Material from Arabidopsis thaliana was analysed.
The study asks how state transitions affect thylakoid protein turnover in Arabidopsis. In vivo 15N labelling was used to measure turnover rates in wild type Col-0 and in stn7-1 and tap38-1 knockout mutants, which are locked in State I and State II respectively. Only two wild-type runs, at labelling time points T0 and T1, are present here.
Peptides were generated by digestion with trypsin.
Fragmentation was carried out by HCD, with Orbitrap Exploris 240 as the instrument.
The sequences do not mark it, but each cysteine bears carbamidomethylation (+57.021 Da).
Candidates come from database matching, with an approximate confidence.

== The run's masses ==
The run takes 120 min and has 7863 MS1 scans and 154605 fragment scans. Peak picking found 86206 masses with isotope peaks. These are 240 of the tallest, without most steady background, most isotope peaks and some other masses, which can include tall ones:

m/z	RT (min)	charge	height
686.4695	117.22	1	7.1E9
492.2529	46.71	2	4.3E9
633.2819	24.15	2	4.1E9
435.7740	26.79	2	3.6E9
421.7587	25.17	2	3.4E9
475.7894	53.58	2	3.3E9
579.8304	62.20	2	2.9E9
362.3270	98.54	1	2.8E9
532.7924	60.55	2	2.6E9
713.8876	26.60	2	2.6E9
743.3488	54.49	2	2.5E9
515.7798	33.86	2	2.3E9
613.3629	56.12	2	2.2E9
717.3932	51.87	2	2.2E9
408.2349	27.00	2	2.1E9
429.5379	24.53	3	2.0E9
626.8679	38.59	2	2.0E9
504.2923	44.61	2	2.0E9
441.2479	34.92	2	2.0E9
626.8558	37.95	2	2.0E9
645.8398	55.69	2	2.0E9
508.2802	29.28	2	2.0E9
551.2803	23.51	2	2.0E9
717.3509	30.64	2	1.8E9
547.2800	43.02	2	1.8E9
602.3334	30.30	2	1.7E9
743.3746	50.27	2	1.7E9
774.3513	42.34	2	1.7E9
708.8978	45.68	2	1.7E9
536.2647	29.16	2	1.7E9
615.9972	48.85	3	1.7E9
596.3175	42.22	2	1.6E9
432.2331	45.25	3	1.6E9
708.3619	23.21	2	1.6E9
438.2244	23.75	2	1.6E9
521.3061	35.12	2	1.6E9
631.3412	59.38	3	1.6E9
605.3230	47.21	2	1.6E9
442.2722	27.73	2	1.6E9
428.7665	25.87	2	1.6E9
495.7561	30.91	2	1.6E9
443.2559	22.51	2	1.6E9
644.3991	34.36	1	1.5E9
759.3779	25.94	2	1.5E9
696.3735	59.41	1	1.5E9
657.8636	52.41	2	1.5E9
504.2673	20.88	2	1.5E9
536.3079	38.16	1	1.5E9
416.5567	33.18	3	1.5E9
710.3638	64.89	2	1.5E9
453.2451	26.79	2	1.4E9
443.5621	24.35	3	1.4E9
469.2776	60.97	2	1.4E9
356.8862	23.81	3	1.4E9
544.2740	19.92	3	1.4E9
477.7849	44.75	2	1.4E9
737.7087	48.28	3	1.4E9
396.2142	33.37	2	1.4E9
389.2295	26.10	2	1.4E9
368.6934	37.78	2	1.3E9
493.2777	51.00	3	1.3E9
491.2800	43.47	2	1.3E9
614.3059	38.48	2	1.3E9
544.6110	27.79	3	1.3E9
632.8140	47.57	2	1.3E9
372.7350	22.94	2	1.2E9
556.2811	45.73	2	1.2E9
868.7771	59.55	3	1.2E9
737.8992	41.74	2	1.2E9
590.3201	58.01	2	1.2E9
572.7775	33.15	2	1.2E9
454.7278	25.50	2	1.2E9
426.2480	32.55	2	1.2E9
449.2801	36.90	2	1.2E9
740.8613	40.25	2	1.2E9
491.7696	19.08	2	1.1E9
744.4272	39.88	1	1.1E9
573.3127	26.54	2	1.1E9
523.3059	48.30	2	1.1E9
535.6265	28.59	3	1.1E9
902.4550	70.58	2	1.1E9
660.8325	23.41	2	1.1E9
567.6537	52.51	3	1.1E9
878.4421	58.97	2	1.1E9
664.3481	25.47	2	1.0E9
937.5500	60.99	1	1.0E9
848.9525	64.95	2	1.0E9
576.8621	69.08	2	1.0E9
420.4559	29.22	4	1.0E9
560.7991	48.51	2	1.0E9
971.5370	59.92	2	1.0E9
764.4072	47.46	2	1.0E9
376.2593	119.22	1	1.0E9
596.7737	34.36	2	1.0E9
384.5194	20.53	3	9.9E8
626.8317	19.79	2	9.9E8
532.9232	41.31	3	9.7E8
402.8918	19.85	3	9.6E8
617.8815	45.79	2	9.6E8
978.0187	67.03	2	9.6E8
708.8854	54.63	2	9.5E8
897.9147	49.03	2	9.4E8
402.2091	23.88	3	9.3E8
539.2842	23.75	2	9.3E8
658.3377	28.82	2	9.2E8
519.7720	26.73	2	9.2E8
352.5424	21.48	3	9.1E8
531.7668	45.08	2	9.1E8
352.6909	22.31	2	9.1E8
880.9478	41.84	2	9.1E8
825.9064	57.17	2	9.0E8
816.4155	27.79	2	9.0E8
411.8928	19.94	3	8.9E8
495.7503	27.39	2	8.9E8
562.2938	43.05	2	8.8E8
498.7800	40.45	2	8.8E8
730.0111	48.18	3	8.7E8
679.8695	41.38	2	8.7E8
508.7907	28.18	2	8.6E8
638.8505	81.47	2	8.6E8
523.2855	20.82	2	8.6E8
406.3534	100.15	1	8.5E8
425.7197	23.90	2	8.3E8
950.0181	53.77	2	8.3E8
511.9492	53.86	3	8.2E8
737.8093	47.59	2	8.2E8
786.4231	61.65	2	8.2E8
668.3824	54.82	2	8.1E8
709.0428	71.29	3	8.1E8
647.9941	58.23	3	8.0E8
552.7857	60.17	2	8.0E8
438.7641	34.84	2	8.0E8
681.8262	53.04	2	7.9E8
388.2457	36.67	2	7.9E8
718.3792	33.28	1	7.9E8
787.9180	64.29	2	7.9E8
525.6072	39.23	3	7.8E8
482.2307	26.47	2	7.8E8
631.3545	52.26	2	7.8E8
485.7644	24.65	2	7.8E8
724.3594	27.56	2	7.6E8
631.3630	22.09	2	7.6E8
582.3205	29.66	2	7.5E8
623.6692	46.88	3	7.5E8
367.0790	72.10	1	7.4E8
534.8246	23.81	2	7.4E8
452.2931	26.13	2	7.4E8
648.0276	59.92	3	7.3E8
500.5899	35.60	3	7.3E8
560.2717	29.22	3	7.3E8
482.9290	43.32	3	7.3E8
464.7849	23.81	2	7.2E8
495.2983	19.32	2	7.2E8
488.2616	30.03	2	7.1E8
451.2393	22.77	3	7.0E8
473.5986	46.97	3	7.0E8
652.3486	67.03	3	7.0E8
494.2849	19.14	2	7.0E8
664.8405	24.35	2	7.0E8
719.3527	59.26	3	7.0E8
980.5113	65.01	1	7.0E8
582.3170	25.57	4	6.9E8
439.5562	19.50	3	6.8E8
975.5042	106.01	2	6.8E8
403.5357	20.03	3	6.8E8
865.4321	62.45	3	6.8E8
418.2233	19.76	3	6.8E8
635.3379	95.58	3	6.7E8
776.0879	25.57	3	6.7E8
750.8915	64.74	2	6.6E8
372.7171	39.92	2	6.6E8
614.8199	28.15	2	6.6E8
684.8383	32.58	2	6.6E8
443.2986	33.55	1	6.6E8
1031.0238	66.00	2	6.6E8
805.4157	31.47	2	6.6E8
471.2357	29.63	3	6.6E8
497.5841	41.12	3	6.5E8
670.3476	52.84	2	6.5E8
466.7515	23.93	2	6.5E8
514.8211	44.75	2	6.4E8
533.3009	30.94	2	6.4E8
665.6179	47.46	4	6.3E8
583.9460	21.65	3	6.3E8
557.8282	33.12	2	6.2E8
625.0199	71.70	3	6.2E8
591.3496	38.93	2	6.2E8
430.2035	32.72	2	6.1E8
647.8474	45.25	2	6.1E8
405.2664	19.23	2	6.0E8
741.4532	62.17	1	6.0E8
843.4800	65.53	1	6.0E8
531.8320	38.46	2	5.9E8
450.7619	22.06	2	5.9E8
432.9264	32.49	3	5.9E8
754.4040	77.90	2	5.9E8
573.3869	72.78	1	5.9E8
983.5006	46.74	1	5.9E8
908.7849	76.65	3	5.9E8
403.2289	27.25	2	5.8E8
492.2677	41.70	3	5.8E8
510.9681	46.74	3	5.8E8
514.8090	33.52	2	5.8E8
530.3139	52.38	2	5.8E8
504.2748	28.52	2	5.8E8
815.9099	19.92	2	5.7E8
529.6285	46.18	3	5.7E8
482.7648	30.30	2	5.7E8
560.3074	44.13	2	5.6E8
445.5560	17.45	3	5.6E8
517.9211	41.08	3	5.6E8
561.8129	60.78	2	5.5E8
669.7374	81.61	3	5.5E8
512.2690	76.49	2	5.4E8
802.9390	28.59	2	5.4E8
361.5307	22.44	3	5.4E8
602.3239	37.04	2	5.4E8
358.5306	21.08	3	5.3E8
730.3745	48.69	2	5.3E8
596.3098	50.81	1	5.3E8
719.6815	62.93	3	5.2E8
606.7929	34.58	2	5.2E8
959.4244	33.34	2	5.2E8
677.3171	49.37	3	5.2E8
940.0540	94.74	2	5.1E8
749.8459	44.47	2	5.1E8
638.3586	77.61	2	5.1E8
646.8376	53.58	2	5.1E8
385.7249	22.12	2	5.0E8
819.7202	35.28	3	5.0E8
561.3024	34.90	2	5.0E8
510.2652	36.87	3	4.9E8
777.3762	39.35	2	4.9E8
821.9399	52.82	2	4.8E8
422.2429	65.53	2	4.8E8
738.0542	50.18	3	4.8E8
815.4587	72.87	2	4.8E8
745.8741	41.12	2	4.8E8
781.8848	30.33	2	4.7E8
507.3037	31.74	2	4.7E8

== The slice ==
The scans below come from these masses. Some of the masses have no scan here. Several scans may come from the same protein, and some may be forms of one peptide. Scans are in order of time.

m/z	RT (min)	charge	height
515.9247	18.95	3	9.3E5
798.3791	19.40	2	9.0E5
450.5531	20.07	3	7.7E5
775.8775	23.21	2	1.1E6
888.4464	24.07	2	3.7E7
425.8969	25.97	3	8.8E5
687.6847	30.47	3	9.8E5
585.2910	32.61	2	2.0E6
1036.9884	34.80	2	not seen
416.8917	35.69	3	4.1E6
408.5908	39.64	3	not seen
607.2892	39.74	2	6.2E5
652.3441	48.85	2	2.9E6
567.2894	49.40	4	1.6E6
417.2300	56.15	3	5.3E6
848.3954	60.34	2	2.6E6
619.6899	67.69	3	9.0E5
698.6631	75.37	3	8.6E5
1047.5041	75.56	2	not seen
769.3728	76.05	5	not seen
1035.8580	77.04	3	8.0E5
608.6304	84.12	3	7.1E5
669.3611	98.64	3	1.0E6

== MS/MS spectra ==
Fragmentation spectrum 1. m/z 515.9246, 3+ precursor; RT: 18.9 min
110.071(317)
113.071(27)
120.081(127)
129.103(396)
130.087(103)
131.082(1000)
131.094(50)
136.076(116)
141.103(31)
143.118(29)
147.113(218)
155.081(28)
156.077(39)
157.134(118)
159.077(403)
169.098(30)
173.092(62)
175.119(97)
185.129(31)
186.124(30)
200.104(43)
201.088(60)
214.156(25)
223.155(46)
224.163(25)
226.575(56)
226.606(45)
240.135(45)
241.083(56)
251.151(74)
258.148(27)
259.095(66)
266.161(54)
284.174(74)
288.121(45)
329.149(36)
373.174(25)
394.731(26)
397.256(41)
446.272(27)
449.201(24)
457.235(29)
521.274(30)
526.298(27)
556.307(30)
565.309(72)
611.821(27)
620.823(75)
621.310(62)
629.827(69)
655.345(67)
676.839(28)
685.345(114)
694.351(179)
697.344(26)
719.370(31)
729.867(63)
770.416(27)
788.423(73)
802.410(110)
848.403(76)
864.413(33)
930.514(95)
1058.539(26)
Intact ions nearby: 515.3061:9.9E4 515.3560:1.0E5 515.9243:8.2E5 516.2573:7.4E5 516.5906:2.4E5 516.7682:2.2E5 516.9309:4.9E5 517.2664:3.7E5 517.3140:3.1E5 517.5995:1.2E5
Assigned peaks: 131.08: a2 | 159.08: b2 | 129.10: y1-H2O | 110.07: immonium H | 147.11: y1 | 694.35: y11++ | 120.08: immonium F | 685.35: y11-H2O++ | 802.41: y6 | 130.09: y1-NH3 | 930.51: y7 | 620.82: y10-H2O++ | 251.15: int LH | 284.17: y2 | 565.31: y9++ | 629.83: y10++ | 655.35: y5 | 259.10: int EE | 729.87: y12++ | 173.09: int AE-CO | 621.31: y10-NH3++ | 201.09: int AE | 241.08: int EE-H2O | 266.16: y2-H2O | 223.16: int LH-CO | 288.12: b3 | 200.10: int AQ | 397.26: y3 | 329.15: int EAQ | 556.31: y9-H2O++ | 521.27: y8-NH3++ | 457.24: y7-NH3++ | 526.30: y4
Peptide candidates:
- SAEEAQKFEELHK	99%

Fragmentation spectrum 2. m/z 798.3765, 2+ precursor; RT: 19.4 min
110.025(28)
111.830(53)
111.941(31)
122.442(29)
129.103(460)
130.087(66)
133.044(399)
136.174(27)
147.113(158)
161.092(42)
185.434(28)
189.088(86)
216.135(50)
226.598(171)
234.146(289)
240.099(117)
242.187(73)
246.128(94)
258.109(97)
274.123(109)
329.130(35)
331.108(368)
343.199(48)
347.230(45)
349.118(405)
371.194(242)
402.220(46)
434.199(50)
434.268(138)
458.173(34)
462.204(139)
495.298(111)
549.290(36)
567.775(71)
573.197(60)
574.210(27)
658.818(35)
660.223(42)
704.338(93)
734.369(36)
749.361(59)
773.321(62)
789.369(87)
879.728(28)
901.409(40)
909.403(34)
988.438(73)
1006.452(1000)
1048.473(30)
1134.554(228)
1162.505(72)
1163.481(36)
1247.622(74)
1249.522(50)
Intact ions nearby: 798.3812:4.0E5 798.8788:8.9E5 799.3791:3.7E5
Assigned peaks: 1006.45: y9 | 129.10: y1-H2O | 349.12: b3 | 133.04: immonium C(cam) | 331.11: b3-H2O | 234.15: y2 | 1134.55: y10 | 147.11: y1 | 462.20: b4 | 434.27: y4 | 274.12: int CI | 246.13: int CI-CO | 704.34: y12++ | 789.37: parent-H2O++ | 189.09: b2 | 1247.62: y11 | 988.44: y9-H2O | 242.19: int IK | 1162.51: b10 | 567.78: y10++ | 130.09: y1-NH3 | 573.20: int PCAED | 749.36: y7 | 1249.52: b11 | 216.14: y2-H2O | 402.22: int CIK | 347.23: y3 | 161.09: a2 | 549.29: y5 | 329.13: int PCA | 458.17: int PCAE | 909.40: y8
Peptide candidates:
- STCIKPCAEDSLSK	99%

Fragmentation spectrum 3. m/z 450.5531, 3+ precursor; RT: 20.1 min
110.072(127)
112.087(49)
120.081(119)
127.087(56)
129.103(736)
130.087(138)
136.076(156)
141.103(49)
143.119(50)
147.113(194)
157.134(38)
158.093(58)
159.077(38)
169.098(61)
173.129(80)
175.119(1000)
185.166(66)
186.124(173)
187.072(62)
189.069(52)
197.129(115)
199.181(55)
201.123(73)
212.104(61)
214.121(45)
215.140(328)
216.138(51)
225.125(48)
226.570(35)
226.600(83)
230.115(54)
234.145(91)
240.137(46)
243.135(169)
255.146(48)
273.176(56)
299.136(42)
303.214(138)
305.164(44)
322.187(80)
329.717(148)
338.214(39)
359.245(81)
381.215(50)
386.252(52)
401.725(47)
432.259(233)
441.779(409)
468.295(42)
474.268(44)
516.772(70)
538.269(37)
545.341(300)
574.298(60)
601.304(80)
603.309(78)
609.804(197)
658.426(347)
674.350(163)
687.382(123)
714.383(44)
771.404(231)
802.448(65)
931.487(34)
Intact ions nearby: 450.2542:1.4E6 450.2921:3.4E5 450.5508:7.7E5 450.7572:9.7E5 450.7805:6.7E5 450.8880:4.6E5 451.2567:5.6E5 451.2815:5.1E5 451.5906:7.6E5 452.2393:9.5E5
Assigned peaks: 175.12: y1 | 609.80: y11++ | 674.35: y6 | 359.25: y3 | 603.31: y5 | 516.77: y9++ | 802.45: y7 | 158.09: y1-NH3 | 189.07: b2 | 112.09: immonium R-NH3 | 401.73: y7++ | 474.27: y4 | 931.49: y8
Peptide candidates:
- MGETEKAEDALR	99%
Probably mixed in: KGLGYFSK, charge 2, m/z 450.25; its peaks: 147.11: y1 | 186.12: b2 | 234.15: y2 | 381.22: y3 | 601.30: y5 | 714.38: y6 | 771.40: y7

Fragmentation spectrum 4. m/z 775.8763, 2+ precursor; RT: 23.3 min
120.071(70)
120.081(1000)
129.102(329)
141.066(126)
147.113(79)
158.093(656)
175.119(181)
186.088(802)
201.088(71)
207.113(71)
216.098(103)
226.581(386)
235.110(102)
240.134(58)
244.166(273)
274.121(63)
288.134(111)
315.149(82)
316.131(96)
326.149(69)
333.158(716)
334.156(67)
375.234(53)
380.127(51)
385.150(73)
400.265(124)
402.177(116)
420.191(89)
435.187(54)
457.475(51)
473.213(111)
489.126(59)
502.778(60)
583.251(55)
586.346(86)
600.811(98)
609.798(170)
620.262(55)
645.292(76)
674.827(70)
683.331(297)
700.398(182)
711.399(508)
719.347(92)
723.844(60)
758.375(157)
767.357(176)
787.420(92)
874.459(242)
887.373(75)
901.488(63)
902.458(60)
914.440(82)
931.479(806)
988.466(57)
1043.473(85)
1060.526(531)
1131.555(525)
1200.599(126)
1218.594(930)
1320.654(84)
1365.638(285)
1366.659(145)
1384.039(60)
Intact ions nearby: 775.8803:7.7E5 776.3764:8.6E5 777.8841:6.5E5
Assigned peaks: 120.08: immonium F | 1218.59: y11 | 931.48: y8 | 186.09: b2 | 333.16: b3 | 158.09: a2 | 1060.53: y9 | 1131.56: y10 | 129.10: y1-H2O | 683.33: y12++ | 1365.64: y12 | 244.17: y2 | 874.46: y7 | 700.40: y5 | 767.36: parent-NH3++ | 609.80: y11++ | 1200.60: y11-H2O | 400.27: y3 | 402.18: b4-H2O | 473.21: b5-H2O | 235.11: int FS | 316.13: b3-NH3 | 787.42: y6 | 420.19: b4 | 586.35: y4 | 1043.47: y9-NH3 | 315.15: b3-H2O | 914.44: y8-NH3 | 147.11: y1 | 645.29: b12-H2O++ | 201.09: int AE | 207.11: int FS-CO | 674.83: y12-NH3++ | 620.26: b6 | 435.19: int FSAE
Peptide candidates:
- NAFSAEGSSNWRPK	99%

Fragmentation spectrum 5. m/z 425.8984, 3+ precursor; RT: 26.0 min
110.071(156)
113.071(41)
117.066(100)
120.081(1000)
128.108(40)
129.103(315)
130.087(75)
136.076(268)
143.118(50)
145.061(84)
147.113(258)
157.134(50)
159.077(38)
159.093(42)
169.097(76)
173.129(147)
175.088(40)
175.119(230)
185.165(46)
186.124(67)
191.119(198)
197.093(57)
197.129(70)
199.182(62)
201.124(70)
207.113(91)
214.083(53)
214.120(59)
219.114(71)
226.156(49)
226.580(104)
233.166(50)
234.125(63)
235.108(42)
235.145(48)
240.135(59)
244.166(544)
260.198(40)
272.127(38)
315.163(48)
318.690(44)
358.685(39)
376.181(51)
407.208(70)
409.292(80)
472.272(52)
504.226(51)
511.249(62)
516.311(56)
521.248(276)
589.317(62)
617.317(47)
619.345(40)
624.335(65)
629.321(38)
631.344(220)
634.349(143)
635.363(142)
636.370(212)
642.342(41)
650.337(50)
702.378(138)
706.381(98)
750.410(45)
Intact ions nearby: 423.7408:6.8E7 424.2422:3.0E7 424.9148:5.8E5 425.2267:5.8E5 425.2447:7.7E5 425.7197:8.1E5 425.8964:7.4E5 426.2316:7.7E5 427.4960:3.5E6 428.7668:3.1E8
Assigned peaks: 521.25: y4 | 175.12: y1 | 407.21: y3 | 624.34: b6-H2O | 511.25: b5-H2O | 240.14: b2-H2O | 504.23: y4-NH3 | 617.32: y5-NH3 | 642.34: b6
Peptide candidates:
- EKAEALLNTMR	90%

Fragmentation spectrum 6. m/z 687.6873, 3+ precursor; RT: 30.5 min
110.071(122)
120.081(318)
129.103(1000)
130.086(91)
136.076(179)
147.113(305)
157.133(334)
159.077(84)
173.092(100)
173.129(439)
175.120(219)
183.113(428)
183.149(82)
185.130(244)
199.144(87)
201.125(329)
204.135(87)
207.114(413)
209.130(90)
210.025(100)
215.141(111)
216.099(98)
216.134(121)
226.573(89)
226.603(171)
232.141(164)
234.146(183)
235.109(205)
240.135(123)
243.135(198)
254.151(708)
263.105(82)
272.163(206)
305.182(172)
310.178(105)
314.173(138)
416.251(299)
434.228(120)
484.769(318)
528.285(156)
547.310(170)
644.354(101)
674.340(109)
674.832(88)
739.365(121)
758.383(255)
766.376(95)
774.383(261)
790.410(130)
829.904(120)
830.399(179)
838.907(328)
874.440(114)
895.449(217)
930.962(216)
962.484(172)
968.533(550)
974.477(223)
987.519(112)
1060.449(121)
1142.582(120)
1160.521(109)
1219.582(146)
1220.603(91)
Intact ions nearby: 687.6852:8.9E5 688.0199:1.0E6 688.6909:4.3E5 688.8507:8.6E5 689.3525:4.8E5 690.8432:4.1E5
Assigned peaks: 129.10: y1-H2O | 254.15: b3-H2O | 173.13: a2 | 183.11: b2-H2O | 157.13: int AL-CO | 201.13: b2 | 838.91: y15++ | 147.11: y1 | 774.38: y14++ | 185.13: int AL | 974.48: y18++ | 895.45: y16++ | 930.96: y17++ | 272.16: b3 | 243.14: int LE | 234.15: y2 | 830.40: y15-NH3++ | 962.48: y9 | 305.18: y3 | 547.31: y5 | 1219.58: y11 | 314.17: int ALE | 216.13: y2-H2O | 434.23: y4 | 829.90: y15-H2O++ | 215.14: int LE-CO | 674.34: y12++ | 173.09: int TA | 130.09: y1-NH3 | 159.08: int SA
Peptide candidates:
- LSALEAEKEQTANELEASK	99%

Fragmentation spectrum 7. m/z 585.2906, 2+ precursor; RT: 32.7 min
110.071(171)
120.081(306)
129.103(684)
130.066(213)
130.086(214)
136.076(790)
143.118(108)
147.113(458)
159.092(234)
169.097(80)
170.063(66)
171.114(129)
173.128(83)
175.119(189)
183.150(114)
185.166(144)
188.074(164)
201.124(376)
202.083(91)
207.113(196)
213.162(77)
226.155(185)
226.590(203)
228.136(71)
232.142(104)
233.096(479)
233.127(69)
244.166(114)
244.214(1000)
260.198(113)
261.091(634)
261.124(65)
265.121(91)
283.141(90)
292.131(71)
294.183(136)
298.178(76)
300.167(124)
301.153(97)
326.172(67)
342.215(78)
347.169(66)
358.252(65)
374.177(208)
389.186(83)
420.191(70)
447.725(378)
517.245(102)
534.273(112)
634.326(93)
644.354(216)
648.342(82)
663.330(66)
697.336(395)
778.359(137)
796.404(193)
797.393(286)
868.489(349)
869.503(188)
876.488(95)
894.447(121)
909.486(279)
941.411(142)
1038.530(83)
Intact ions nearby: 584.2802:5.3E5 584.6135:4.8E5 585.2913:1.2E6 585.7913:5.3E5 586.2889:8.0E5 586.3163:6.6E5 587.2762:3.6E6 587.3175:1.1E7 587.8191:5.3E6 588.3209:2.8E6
Assigned peaks: 136.08: immonium Y | 129.10: y1-H2O | 261.09: b2 | 233.10: a2 | 147.11: y1 | 697.34: y5 | 909.49: y7 | 130.09: y1-NH3 | 374.18: b3 | 796.40: y6 | 534.27: y4 | 517.25: y4-NH3 | 1038.53: y8 | 389.19: y3-NH3 | 420.19: int YQQ
Peptide candidates:
- MELVYQQMK	99%

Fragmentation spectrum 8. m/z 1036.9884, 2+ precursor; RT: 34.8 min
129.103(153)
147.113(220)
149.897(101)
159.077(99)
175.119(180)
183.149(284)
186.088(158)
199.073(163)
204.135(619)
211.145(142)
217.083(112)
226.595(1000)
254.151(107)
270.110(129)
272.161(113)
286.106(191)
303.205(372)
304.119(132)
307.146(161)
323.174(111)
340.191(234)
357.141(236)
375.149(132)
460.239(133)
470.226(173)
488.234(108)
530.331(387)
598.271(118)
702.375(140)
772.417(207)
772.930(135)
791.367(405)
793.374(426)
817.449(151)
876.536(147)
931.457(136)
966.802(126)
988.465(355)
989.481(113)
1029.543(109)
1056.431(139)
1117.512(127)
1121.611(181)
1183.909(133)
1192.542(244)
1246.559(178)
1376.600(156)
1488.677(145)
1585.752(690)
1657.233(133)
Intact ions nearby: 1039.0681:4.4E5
Assigned peaks: 1585.75: y16 | 204.14: y2 | 793.37: y16++ | 530.33: y6 | 303.21: y3 | 988.47: y11 | 147.11: y1 | 1246.56: y13 | 470.23: b5-H2O | 129.10: y1-H2O | 1488.68: y15 | 702.38: y8 | 931.46: y10 | 460.24: a5 | 375.15: int SESA | 1117.51: y12 | 598.27: int PLEEE | 488.23: b5
Peptide candidates:
- LSESAPLEEEGNDGN(+0.98)GAVVGK	98%

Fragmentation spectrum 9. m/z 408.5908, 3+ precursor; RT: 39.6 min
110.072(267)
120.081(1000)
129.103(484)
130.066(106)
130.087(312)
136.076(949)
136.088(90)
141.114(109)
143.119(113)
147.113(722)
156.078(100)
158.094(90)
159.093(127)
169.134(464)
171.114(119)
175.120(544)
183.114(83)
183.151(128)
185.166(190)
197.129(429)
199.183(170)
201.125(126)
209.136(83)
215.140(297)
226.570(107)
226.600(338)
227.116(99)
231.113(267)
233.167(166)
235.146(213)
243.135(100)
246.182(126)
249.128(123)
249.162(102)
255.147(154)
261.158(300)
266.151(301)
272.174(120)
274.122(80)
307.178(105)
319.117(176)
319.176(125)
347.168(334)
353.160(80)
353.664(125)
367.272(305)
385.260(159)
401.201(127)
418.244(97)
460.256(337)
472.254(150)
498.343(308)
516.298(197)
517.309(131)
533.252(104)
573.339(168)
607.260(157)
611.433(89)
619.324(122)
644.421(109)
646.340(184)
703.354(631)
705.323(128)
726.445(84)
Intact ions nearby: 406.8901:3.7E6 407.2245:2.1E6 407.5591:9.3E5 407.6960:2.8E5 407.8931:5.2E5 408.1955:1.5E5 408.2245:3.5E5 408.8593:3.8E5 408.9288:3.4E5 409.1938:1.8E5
Assigned peaks: 175.12: y1 | 498.34: y4 | 110.07: immonium H | 516.30: b5 | 385.26: y3 | 255.15: y2-NH3 | 272.17: y2 | 307.18: b6++ | 158.09: y1-NH3 | 611.43: y5 | 726.45: b7
Peptide candidates:
- LHPPAPLLLPR	90%

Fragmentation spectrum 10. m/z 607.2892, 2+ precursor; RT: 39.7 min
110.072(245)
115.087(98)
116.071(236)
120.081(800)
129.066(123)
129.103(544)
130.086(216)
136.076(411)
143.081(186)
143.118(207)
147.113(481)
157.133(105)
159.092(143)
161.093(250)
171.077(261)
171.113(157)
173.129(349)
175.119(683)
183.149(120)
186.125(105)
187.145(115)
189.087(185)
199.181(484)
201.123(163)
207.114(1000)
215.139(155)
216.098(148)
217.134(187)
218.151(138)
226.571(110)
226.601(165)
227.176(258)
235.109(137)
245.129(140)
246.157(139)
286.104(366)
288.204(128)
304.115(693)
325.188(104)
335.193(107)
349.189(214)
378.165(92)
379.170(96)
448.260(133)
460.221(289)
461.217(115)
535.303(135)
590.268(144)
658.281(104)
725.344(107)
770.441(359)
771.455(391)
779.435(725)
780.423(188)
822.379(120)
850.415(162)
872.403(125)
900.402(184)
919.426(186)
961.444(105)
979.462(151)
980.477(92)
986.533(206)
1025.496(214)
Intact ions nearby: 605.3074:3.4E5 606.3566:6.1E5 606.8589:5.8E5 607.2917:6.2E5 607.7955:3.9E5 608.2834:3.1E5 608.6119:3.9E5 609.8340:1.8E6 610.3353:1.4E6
Assigned peaks: 120.08: immonium F | 779.44: y7 | 304.12: b3 | 129.10: y1-H2O | 147.11: y1 | 286.10: b3-H2O | 171.08: b2-H2O | 161.09: a2 | 130.09: y1-NH3 | 1025.50: y9 | 189.09: b2 | 535.30: y5 | 335.19: y3
Peptide candidates:
- STDMPFSISTK	90%

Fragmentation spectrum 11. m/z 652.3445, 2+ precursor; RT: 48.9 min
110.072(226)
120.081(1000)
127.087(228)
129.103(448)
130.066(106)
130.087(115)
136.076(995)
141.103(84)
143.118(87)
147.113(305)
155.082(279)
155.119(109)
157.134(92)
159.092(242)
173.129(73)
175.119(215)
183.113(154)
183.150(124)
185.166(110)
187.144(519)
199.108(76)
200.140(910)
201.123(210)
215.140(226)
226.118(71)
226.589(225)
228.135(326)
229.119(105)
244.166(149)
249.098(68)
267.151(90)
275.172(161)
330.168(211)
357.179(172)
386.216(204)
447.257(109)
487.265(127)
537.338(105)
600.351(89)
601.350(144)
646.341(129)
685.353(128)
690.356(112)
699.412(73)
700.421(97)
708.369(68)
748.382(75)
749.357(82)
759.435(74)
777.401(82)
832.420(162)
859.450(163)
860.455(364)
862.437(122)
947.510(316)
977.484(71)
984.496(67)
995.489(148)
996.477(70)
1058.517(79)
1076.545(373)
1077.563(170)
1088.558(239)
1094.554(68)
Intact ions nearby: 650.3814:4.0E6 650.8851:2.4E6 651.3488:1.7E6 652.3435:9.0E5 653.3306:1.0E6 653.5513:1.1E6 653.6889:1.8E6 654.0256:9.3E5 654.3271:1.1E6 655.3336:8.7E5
Assigned peaks: 200.14: a2 | 129.10: y1-H2O | 1076.55: y10 | 228.14: b2 | 947.51: y9 | 147.11: y1 | 330.17: int LES | 201.12: y2-NH3 | 357.18: b3 | 275.17: y3 | 646.34: y6 | 130.09: y1-NH3 | 759.44: y7
Peptide candidates:
- NLESTIEELGAK	99%

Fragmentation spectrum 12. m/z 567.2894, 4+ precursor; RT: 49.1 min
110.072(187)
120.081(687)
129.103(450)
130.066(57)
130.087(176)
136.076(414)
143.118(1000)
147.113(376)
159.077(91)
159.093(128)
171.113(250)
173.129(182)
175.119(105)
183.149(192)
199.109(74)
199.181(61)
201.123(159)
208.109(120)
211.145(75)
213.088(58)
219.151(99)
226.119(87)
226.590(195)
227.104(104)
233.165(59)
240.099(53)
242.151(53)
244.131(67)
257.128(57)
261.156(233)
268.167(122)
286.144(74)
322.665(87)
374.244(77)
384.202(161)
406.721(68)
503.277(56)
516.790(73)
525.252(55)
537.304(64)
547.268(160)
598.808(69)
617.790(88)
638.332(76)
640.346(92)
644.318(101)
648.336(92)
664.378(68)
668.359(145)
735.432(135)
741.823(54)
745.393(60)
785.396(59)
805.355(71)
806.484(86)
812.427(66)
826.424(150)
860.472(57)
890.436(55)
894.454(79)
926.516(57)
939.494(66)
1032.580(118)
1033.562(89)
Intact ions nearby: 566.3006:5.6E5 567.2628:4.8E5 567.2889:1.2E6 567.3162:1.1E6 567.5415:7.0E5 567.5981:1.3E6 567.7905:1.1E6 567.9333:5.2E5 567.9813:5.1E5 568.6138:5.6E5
Assigned peaks: 120.08: immonium F | 129.10: y1-H2O | 136.08: immonium Y | 147.11: y1 | 110.07: immonium H | 130.09: y1-NH3 | 384.20: b3 | 547.27: b4 | 826.42: y6 | 159.09: immonium W | 644.32: b5 | 219.15: a2 | 648.34: y10++ | 640.35: y5 | 322.67: b5++ | 374.24: y3 | 598.81: y9++ | 939.49: y7 | 503.28: y4
Peptide candidates:
- FVHYPPETVEQLWHENLK	98%

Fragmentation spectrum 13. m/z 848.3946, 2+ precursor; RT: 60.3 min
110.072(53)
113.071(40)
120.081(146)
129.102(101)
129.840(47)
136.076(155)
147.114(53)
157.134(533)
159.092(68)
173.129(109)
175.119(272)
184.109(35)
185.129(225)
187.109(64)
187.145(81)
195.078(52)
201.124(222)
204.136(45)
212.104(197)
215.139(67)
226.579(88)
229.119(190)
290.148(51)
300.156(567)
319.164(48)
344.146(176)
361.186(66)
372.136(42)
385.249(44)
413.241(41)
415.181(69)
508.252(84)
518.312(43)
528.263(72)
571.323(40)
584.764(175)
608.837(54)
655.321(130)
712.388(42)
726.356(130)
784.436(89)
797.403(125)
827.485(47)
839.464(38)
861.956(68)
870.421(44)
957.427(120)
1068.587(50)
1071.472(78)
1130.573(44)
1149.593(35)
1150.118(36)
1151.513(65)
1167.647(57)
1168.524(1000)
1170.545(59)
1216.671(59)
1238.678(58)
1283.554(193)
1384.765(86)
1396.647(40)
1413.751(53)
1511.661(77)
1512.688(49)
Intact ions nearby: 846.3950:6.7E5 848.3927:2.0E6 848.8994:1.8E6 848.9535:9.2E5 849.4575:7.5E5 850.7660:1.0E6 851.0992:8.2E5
Assigned peaks: 1168.52: y10 | 300.16: b3 | 157.13: a2 | 175.12: y1 | 185.13: b2 | 201.12: int ID-CO | 212.10: int PN | 1283.55: y11 | 229.12: int ID | 344.15: int DLD | 584.76: y10++ | 120.08: immonium F | 655.32: y5 | 726.36: y6 | 797.40: y7 | 957.43: y8 | 508.25: y4 | 1071.47: y9 | 1511.66: y13 | 528.26: b5 | 361.19: y3 | 290.15: y2 | 385.25: a4 | 372.14: int PNC | 413.24: b4 | 1396.65: y12 | 184.11: int PN-CO
Peptide candidates:
- AIDLDPNCAAFFADR	99%

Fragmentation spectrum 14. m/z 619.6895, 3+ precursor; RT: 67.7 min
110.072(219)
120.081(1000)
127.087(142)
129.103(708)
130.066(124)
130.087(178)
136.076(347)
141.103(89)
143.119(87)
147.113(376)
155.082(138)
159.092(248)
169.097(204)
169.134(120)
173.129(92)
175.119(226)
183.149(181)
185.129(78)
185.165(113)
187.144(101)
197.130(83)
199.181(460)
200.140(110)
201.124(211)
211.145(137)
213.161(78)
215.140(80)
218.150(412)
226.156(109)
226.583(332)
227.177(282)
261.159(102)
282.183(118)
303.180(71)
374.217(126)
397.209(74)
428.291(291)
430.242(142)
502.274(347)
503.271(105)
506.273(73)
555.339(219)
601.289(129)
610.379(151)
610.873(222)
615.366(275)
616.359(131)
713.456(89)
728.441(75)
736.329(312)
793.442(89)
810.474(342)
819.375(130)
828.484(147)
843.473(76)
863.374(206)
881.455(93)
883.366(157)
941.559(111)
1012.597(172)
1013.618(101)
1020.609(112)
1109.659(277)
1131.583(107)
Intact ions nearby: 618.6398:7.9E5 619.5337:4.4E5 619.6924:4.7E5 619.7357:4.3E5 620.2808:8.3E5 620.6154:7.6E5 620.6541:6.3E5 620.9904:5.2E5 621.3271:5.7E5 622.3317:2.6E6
Assigned peaks: 199.18: a2 | 502.27: y4 | 227.18: b2 | 615.37: y5 | 175.12: y1 | 374.22: y3 | 1131.58: y10 | 843.47: y7 | 728.44: y6 | 303.18: y2
Peptide candidates:
- LILSSVLSSNDLLQAQR	99%

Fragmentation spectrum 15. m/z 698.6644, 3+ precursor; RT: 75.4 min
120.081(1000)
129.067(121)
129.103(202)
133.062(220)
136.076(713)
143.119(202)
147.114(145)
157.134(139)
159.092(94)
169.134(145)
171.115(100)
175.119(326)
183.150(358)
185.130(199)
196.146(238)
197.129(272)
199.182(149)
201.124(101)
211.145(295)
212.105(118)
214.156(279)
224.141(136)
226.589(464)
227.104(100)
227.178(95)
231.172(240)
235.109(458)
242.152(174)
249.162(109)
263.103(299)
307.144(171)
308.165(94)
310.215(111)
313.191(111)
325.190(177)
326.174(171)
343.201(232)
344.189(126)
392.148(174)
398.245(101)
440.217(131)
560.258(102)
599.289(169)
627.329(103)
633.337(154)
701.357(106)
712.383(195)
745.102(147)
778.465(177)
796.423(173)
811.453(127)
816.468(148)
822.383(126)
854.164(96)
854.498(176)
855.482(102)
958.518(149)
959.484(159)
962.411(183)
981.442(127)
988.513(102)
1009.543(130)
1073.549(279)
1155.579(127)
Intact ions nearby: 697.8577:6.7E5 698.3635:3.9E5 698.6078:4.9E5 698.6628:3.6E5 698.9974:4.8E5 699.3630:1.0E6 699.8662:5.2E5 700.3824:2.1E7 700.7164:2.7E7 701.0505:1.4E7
Assigned peaks: 136.08: immonium Y | 214.16: a3 | 129.10: y1-H2O | 143.12: a2 | 242.15: b3 | 796.42: y6 | 307.14: y2 | 959.48: y7 | 633.34: y5 | 147.11: y1 | 224.14: b3-H2O | 171.12: b2
Peptide candidates:
- LGADDYGQAMLYYLNVCK	90%
Probably mixed in: NPIDFVLGFM(+15.99)TK, charge 2, m/z 699.36; its peaks: 212.11: b2 | 325.19: b3 | 440.22: b4 | 599.29: y5 | 958.52: y8 | 1073.55: y9

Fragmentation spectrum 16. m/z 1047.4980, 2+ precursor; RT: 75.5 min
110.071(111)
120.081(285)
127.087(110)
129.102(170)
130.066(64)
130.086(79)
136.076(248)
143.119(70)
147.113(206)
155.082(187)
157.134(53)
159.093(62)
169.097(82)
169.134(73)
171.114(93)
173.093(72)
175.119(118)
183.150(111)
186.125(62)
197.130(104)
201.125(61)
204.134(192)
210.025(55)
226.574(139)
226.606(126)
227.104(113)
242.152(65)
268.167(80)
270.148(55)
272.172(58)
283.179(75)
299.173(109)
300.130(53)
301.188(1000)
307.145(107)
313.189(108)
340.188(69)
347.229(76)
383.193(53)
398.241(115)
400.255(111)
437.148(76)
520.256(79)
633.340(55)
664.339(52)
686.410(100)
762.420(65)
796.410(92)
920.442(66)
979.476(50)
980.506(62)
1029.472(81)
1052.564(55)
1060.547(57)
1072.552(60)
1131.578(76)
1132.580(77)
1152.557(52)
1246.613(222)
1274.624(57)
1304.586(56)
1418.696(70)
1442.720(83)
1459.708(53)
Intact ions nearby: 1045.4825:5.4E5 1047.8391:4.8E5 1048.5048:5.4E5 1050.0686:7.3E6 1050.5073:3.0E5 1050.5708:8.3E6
The same neutral mass as scan 15, at another charge and at about the same time. Shared peaks include scan 15's b2, b3, y1, y2, y5 and y6.
Assigned peaks: 136.08: immonium Y | 147.11: y1 | 129.10: y1-H2O | 307.15: y2 | 171.11: b2 | 796.41: y6 | 130.09: y1-NH3 | 520.26: y4 | 143.12: a2 | 242.15: b3 | 1072.55: y8 | 1274.62: y10 | 633.34: y5 | 1459.71: y12
Peptide candidates:
- LGADDYGQAMLYYLNVCK	99%

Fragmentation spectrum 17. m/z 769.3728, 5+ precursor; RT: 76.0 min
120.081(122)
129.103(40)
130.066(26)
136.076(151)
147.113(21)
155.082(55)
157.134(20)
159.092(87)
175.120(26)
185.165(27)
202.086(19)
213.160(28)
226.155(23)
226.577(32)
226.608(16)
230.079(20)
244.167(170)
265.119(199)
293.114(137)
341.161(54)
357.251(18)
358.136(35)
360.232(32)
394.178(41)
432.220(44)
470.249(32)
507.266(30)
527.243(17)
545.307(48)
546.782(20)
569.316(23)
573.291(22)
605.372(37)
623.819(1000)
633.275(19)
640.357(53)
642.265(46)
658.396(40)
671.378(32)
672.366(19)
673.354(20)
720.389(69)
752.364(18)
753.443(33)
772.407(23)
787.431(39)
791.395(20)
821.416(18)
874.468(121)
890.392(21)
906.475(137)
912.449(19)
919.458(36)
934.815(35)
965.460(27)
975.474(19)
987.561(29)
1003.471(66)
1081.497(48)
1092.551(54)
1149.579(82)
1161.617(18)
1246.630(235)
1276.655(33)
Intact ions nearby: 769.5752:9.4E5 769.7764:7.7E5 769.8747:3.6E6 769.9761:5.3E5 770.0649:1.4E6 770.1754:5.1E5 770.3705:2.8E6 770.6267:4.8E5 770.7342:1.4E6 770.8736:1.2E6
Assigned peaks: 1246.63: y23-H2O++ | 120.08: immonium F | 159.09: immonium W | 640.36: y6 | 358.14: b3 | 753.44: y7 | 470.25: y4 | 175.12: y1 | 569.32: y5 | 772.41: y14++ | 230.08: b2 | 202.09: a2
Peptide candidates:
- NDQLETAEGLFDHMVEMGGKPSSSTWEILAVGHTR	60%
Probably mixed in: YEPGWWDTFLPK, charge 2, m/z 769.87; its peaks: 147.11: y1 | 244.17: y2 | 293.11: b2 | 357.25: y3 | 605.37: y5 | 633.28: b5 | 906.48: y7 | 1092.55: y8 | 1149.58: y9

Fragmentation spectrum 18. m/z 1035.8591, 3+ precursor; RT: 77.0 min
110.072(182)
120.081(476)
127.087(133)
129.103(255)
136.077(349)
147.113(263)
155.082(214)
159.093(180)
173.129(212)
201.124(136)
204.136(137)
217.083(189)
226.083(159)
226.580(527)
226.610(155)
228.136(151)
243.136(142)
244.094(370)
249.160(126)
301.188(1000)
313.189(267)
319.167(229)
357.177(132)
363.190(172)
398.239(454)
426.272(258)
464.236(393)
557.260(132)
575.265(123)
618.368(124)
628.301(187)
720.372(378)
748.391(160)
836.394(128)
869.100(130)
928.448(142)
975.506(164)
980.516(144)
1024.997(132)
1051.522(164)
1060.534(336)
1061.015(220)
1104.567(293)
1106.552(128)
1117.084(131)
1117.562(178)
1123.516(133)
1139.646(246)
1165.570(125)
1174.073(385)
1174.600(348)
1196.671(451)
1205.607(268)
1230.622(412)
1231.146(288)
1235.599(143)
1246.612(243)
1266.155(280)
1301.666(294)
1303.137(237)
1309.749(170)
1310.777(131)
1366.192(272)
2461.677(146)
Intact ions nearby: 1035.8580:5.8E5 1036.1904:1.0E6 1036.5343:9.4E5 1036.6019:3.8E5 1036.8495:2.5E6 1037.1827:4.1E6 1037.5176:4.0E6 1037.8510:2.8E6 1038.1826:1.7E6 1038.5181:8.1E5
Assigned peaks: 398.24: int LNAV | 1230.62: y22++ | 464.24: y4 | 1174.07: y21++ | 244.09: b3-H2O | 1060.53: y19++ | 1301.67: y24++ | 1104.57: y10 | 1266.16: y23++ | 1366.19: y25++ | 1205.61: y11 | 147.11: y1 | 129.10: y1-H2O | 628.30: b7-H2O | 363.19: y3 | 975.51: y9 | 1051.52: y19-H2O++ | 748.39: y7 | 357.18: b4-H2O | 557.26: b6-H2O | 1025.00: y18++ | 1117.08: y20++ | 1165.57: y21-NH3++ | 575.27: b6
Peptide candidates:
- SSSLEAALNIATENEKELTENLNAVTSEK	99%

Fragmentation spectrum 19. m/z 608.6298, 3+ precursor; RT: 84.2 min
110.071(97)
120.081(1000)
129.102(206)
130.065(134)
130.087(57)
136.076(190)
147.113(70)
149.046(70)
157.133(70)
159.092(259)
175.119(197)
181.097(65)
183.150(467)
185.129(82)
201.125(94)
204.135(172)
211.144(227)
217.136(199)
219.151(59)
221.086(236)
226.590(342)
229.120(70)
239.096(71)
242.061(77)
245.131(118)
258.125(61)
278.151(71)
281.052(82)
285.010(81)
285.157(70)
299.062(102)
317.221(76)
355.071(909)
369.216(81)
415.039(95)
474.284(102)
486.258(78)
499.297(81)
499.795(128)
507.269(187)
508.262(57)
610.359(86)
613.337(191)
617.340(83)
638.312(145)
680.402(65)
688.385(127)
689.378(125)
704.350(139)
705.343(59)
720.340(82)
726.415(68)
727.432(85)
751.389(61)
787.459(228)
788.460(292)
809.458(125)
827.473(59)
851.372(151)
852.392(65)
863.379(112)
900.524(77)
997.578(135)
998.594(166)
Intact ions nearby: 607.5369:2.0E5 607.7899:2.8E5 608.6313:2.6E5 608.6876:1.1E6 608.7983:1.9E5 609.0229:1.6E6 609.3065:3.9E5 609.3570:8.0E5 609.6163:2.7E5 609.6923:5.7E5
Assigned peaks: none made
Peptide candidates: unassigned
Seems to contain ions of: FPPTVALTPIVANWIGK, charge 3, m/z 608.69; its peaks: 147.11: y1 | 204.14: y2 | 317.22: y3 | 613.34: b6 | 617.34: y5 | 726.42: b7 | 900.52: y8 | 997.58: y9

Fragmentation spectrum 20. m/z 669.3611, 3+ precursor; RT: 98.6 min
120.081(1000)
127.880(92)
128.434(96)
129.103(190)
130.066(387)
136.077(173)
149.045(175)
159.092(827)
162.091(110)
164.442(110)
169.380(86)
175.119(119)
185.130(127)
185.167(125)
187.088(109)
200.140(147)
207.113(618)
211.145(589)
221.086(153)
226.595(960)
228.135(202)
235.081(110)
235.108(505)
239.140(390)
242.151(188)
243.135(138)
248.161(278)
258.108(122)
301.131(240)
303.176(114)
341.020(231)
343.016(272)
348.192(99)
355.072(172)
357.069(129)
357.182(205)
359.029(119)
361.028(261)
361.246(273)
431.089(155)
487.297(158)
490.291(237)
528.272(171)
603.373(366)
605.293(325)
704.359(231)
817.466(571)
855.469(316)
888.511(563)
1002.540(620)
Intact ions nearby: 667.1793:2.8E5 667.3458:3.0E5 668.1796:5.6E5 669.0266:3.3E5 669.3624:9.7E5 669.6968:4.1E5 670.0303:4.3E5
Assigned peaks: 120.08: immonium F | 159.09: immonium W | 207.11: a2 | 817.47: y7 | 888.51: y8 | 235.11: b2 | 603.37: y5 | 605.29: b5 | 248.16: y2 | 361.25: y3 | 490.29: y4 | 704.36: b6 | 129.10: y1-H2O | 242.15: int IQ | 243.14: int IE | 185.13: int LA | 258.11: int QE | 348.19: b3
Peptide candidates:
- SFIQEVWDLADVIEITK	90%
- SFIQEVWNLADVIEITK isolated at M+1	10%
The fragments do not clearly separate these candidates.

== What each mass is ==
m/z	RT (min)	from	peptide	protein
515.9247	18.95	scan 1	SAEEAQKFEELHK	PICC
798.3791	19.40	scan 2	STCIKPCAEDSLSK	FLN2
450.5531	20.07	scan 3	MGETEKAEDALR	At1g02150
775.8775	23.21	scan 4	NAFSAEGSSNWRPK	At1g02150
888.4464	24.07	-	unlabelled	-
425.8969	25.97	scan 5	EKAEALLNTMR	At1g02150
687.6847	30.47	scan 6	LSALEAEKEQTANELEASK	PICC
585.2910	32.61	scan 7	MELVYQQMK	At1g02150
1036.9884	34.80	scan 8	LSESAPLEEEGNDGN(+0.98)GAVVGK	FLN2
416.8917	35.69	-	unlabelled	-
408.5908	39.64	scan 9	LHPPAPLLLPR	CYP71B38 (or a close relative)
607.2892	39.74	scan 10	STDMPFSISTK	CLPD
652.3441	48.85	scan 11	NLESTIEELGAK	PICC
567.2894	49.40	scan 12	FVHYPPETVEQLWHENLK	FLN2
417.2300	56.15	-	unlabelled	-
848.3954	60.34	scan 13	AIDLDPNCAAFFADR	SGT1B
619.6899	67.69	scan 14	LILSSVLSSNDLLQAQR	CSN4
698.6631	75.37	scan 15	LGADDYGQAMLYYLNVCK	FLN2
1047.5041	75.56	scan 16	LGADDYGQAMLYYLNVCK	FLN2
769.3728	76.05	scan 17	NDQLETAEGLFDHMVEMGGKPSSSTWEILAVGHTR (uncertain)	At1g02150, if the peptide is right
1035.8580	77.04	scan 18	SSSLEAALNIATENEKELTENLNAVTSEK	PICC
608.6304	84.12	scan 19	unlabelled	-
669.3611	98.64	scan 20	SFIQEVWDLADVIEITK	FLN2 (or a close relative)

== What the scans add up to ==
- Scans 1, 6, 11 and 18: 4 peptides of Early endosome antigen (PICC, F4ISU2). These scans cover residues 210-222, 685-713, 985-996 and 1032-1050 of its 1333 residues.
- Scans 2, 8, 12, 15, 16 and 20: 5 peptides of Fructokinase-like 2, chloroplastic (FLN2, F4I0K2). These scans cover residues 51-71, 274-291, 320-333, 396-412 and 437-454 of its 614 residues. 1 of the peptides could also come from a close relative.
- Scans 3, 4, 5 and 7: 4 peptides of Pentatricopeptide repeat-containing protein At1g02150 (At1g02150, Q8LPS6). These scans cover residues 186-196, 258-266, 288-299 and 440-453 of its 524 residues. Scan 17 may belong here too.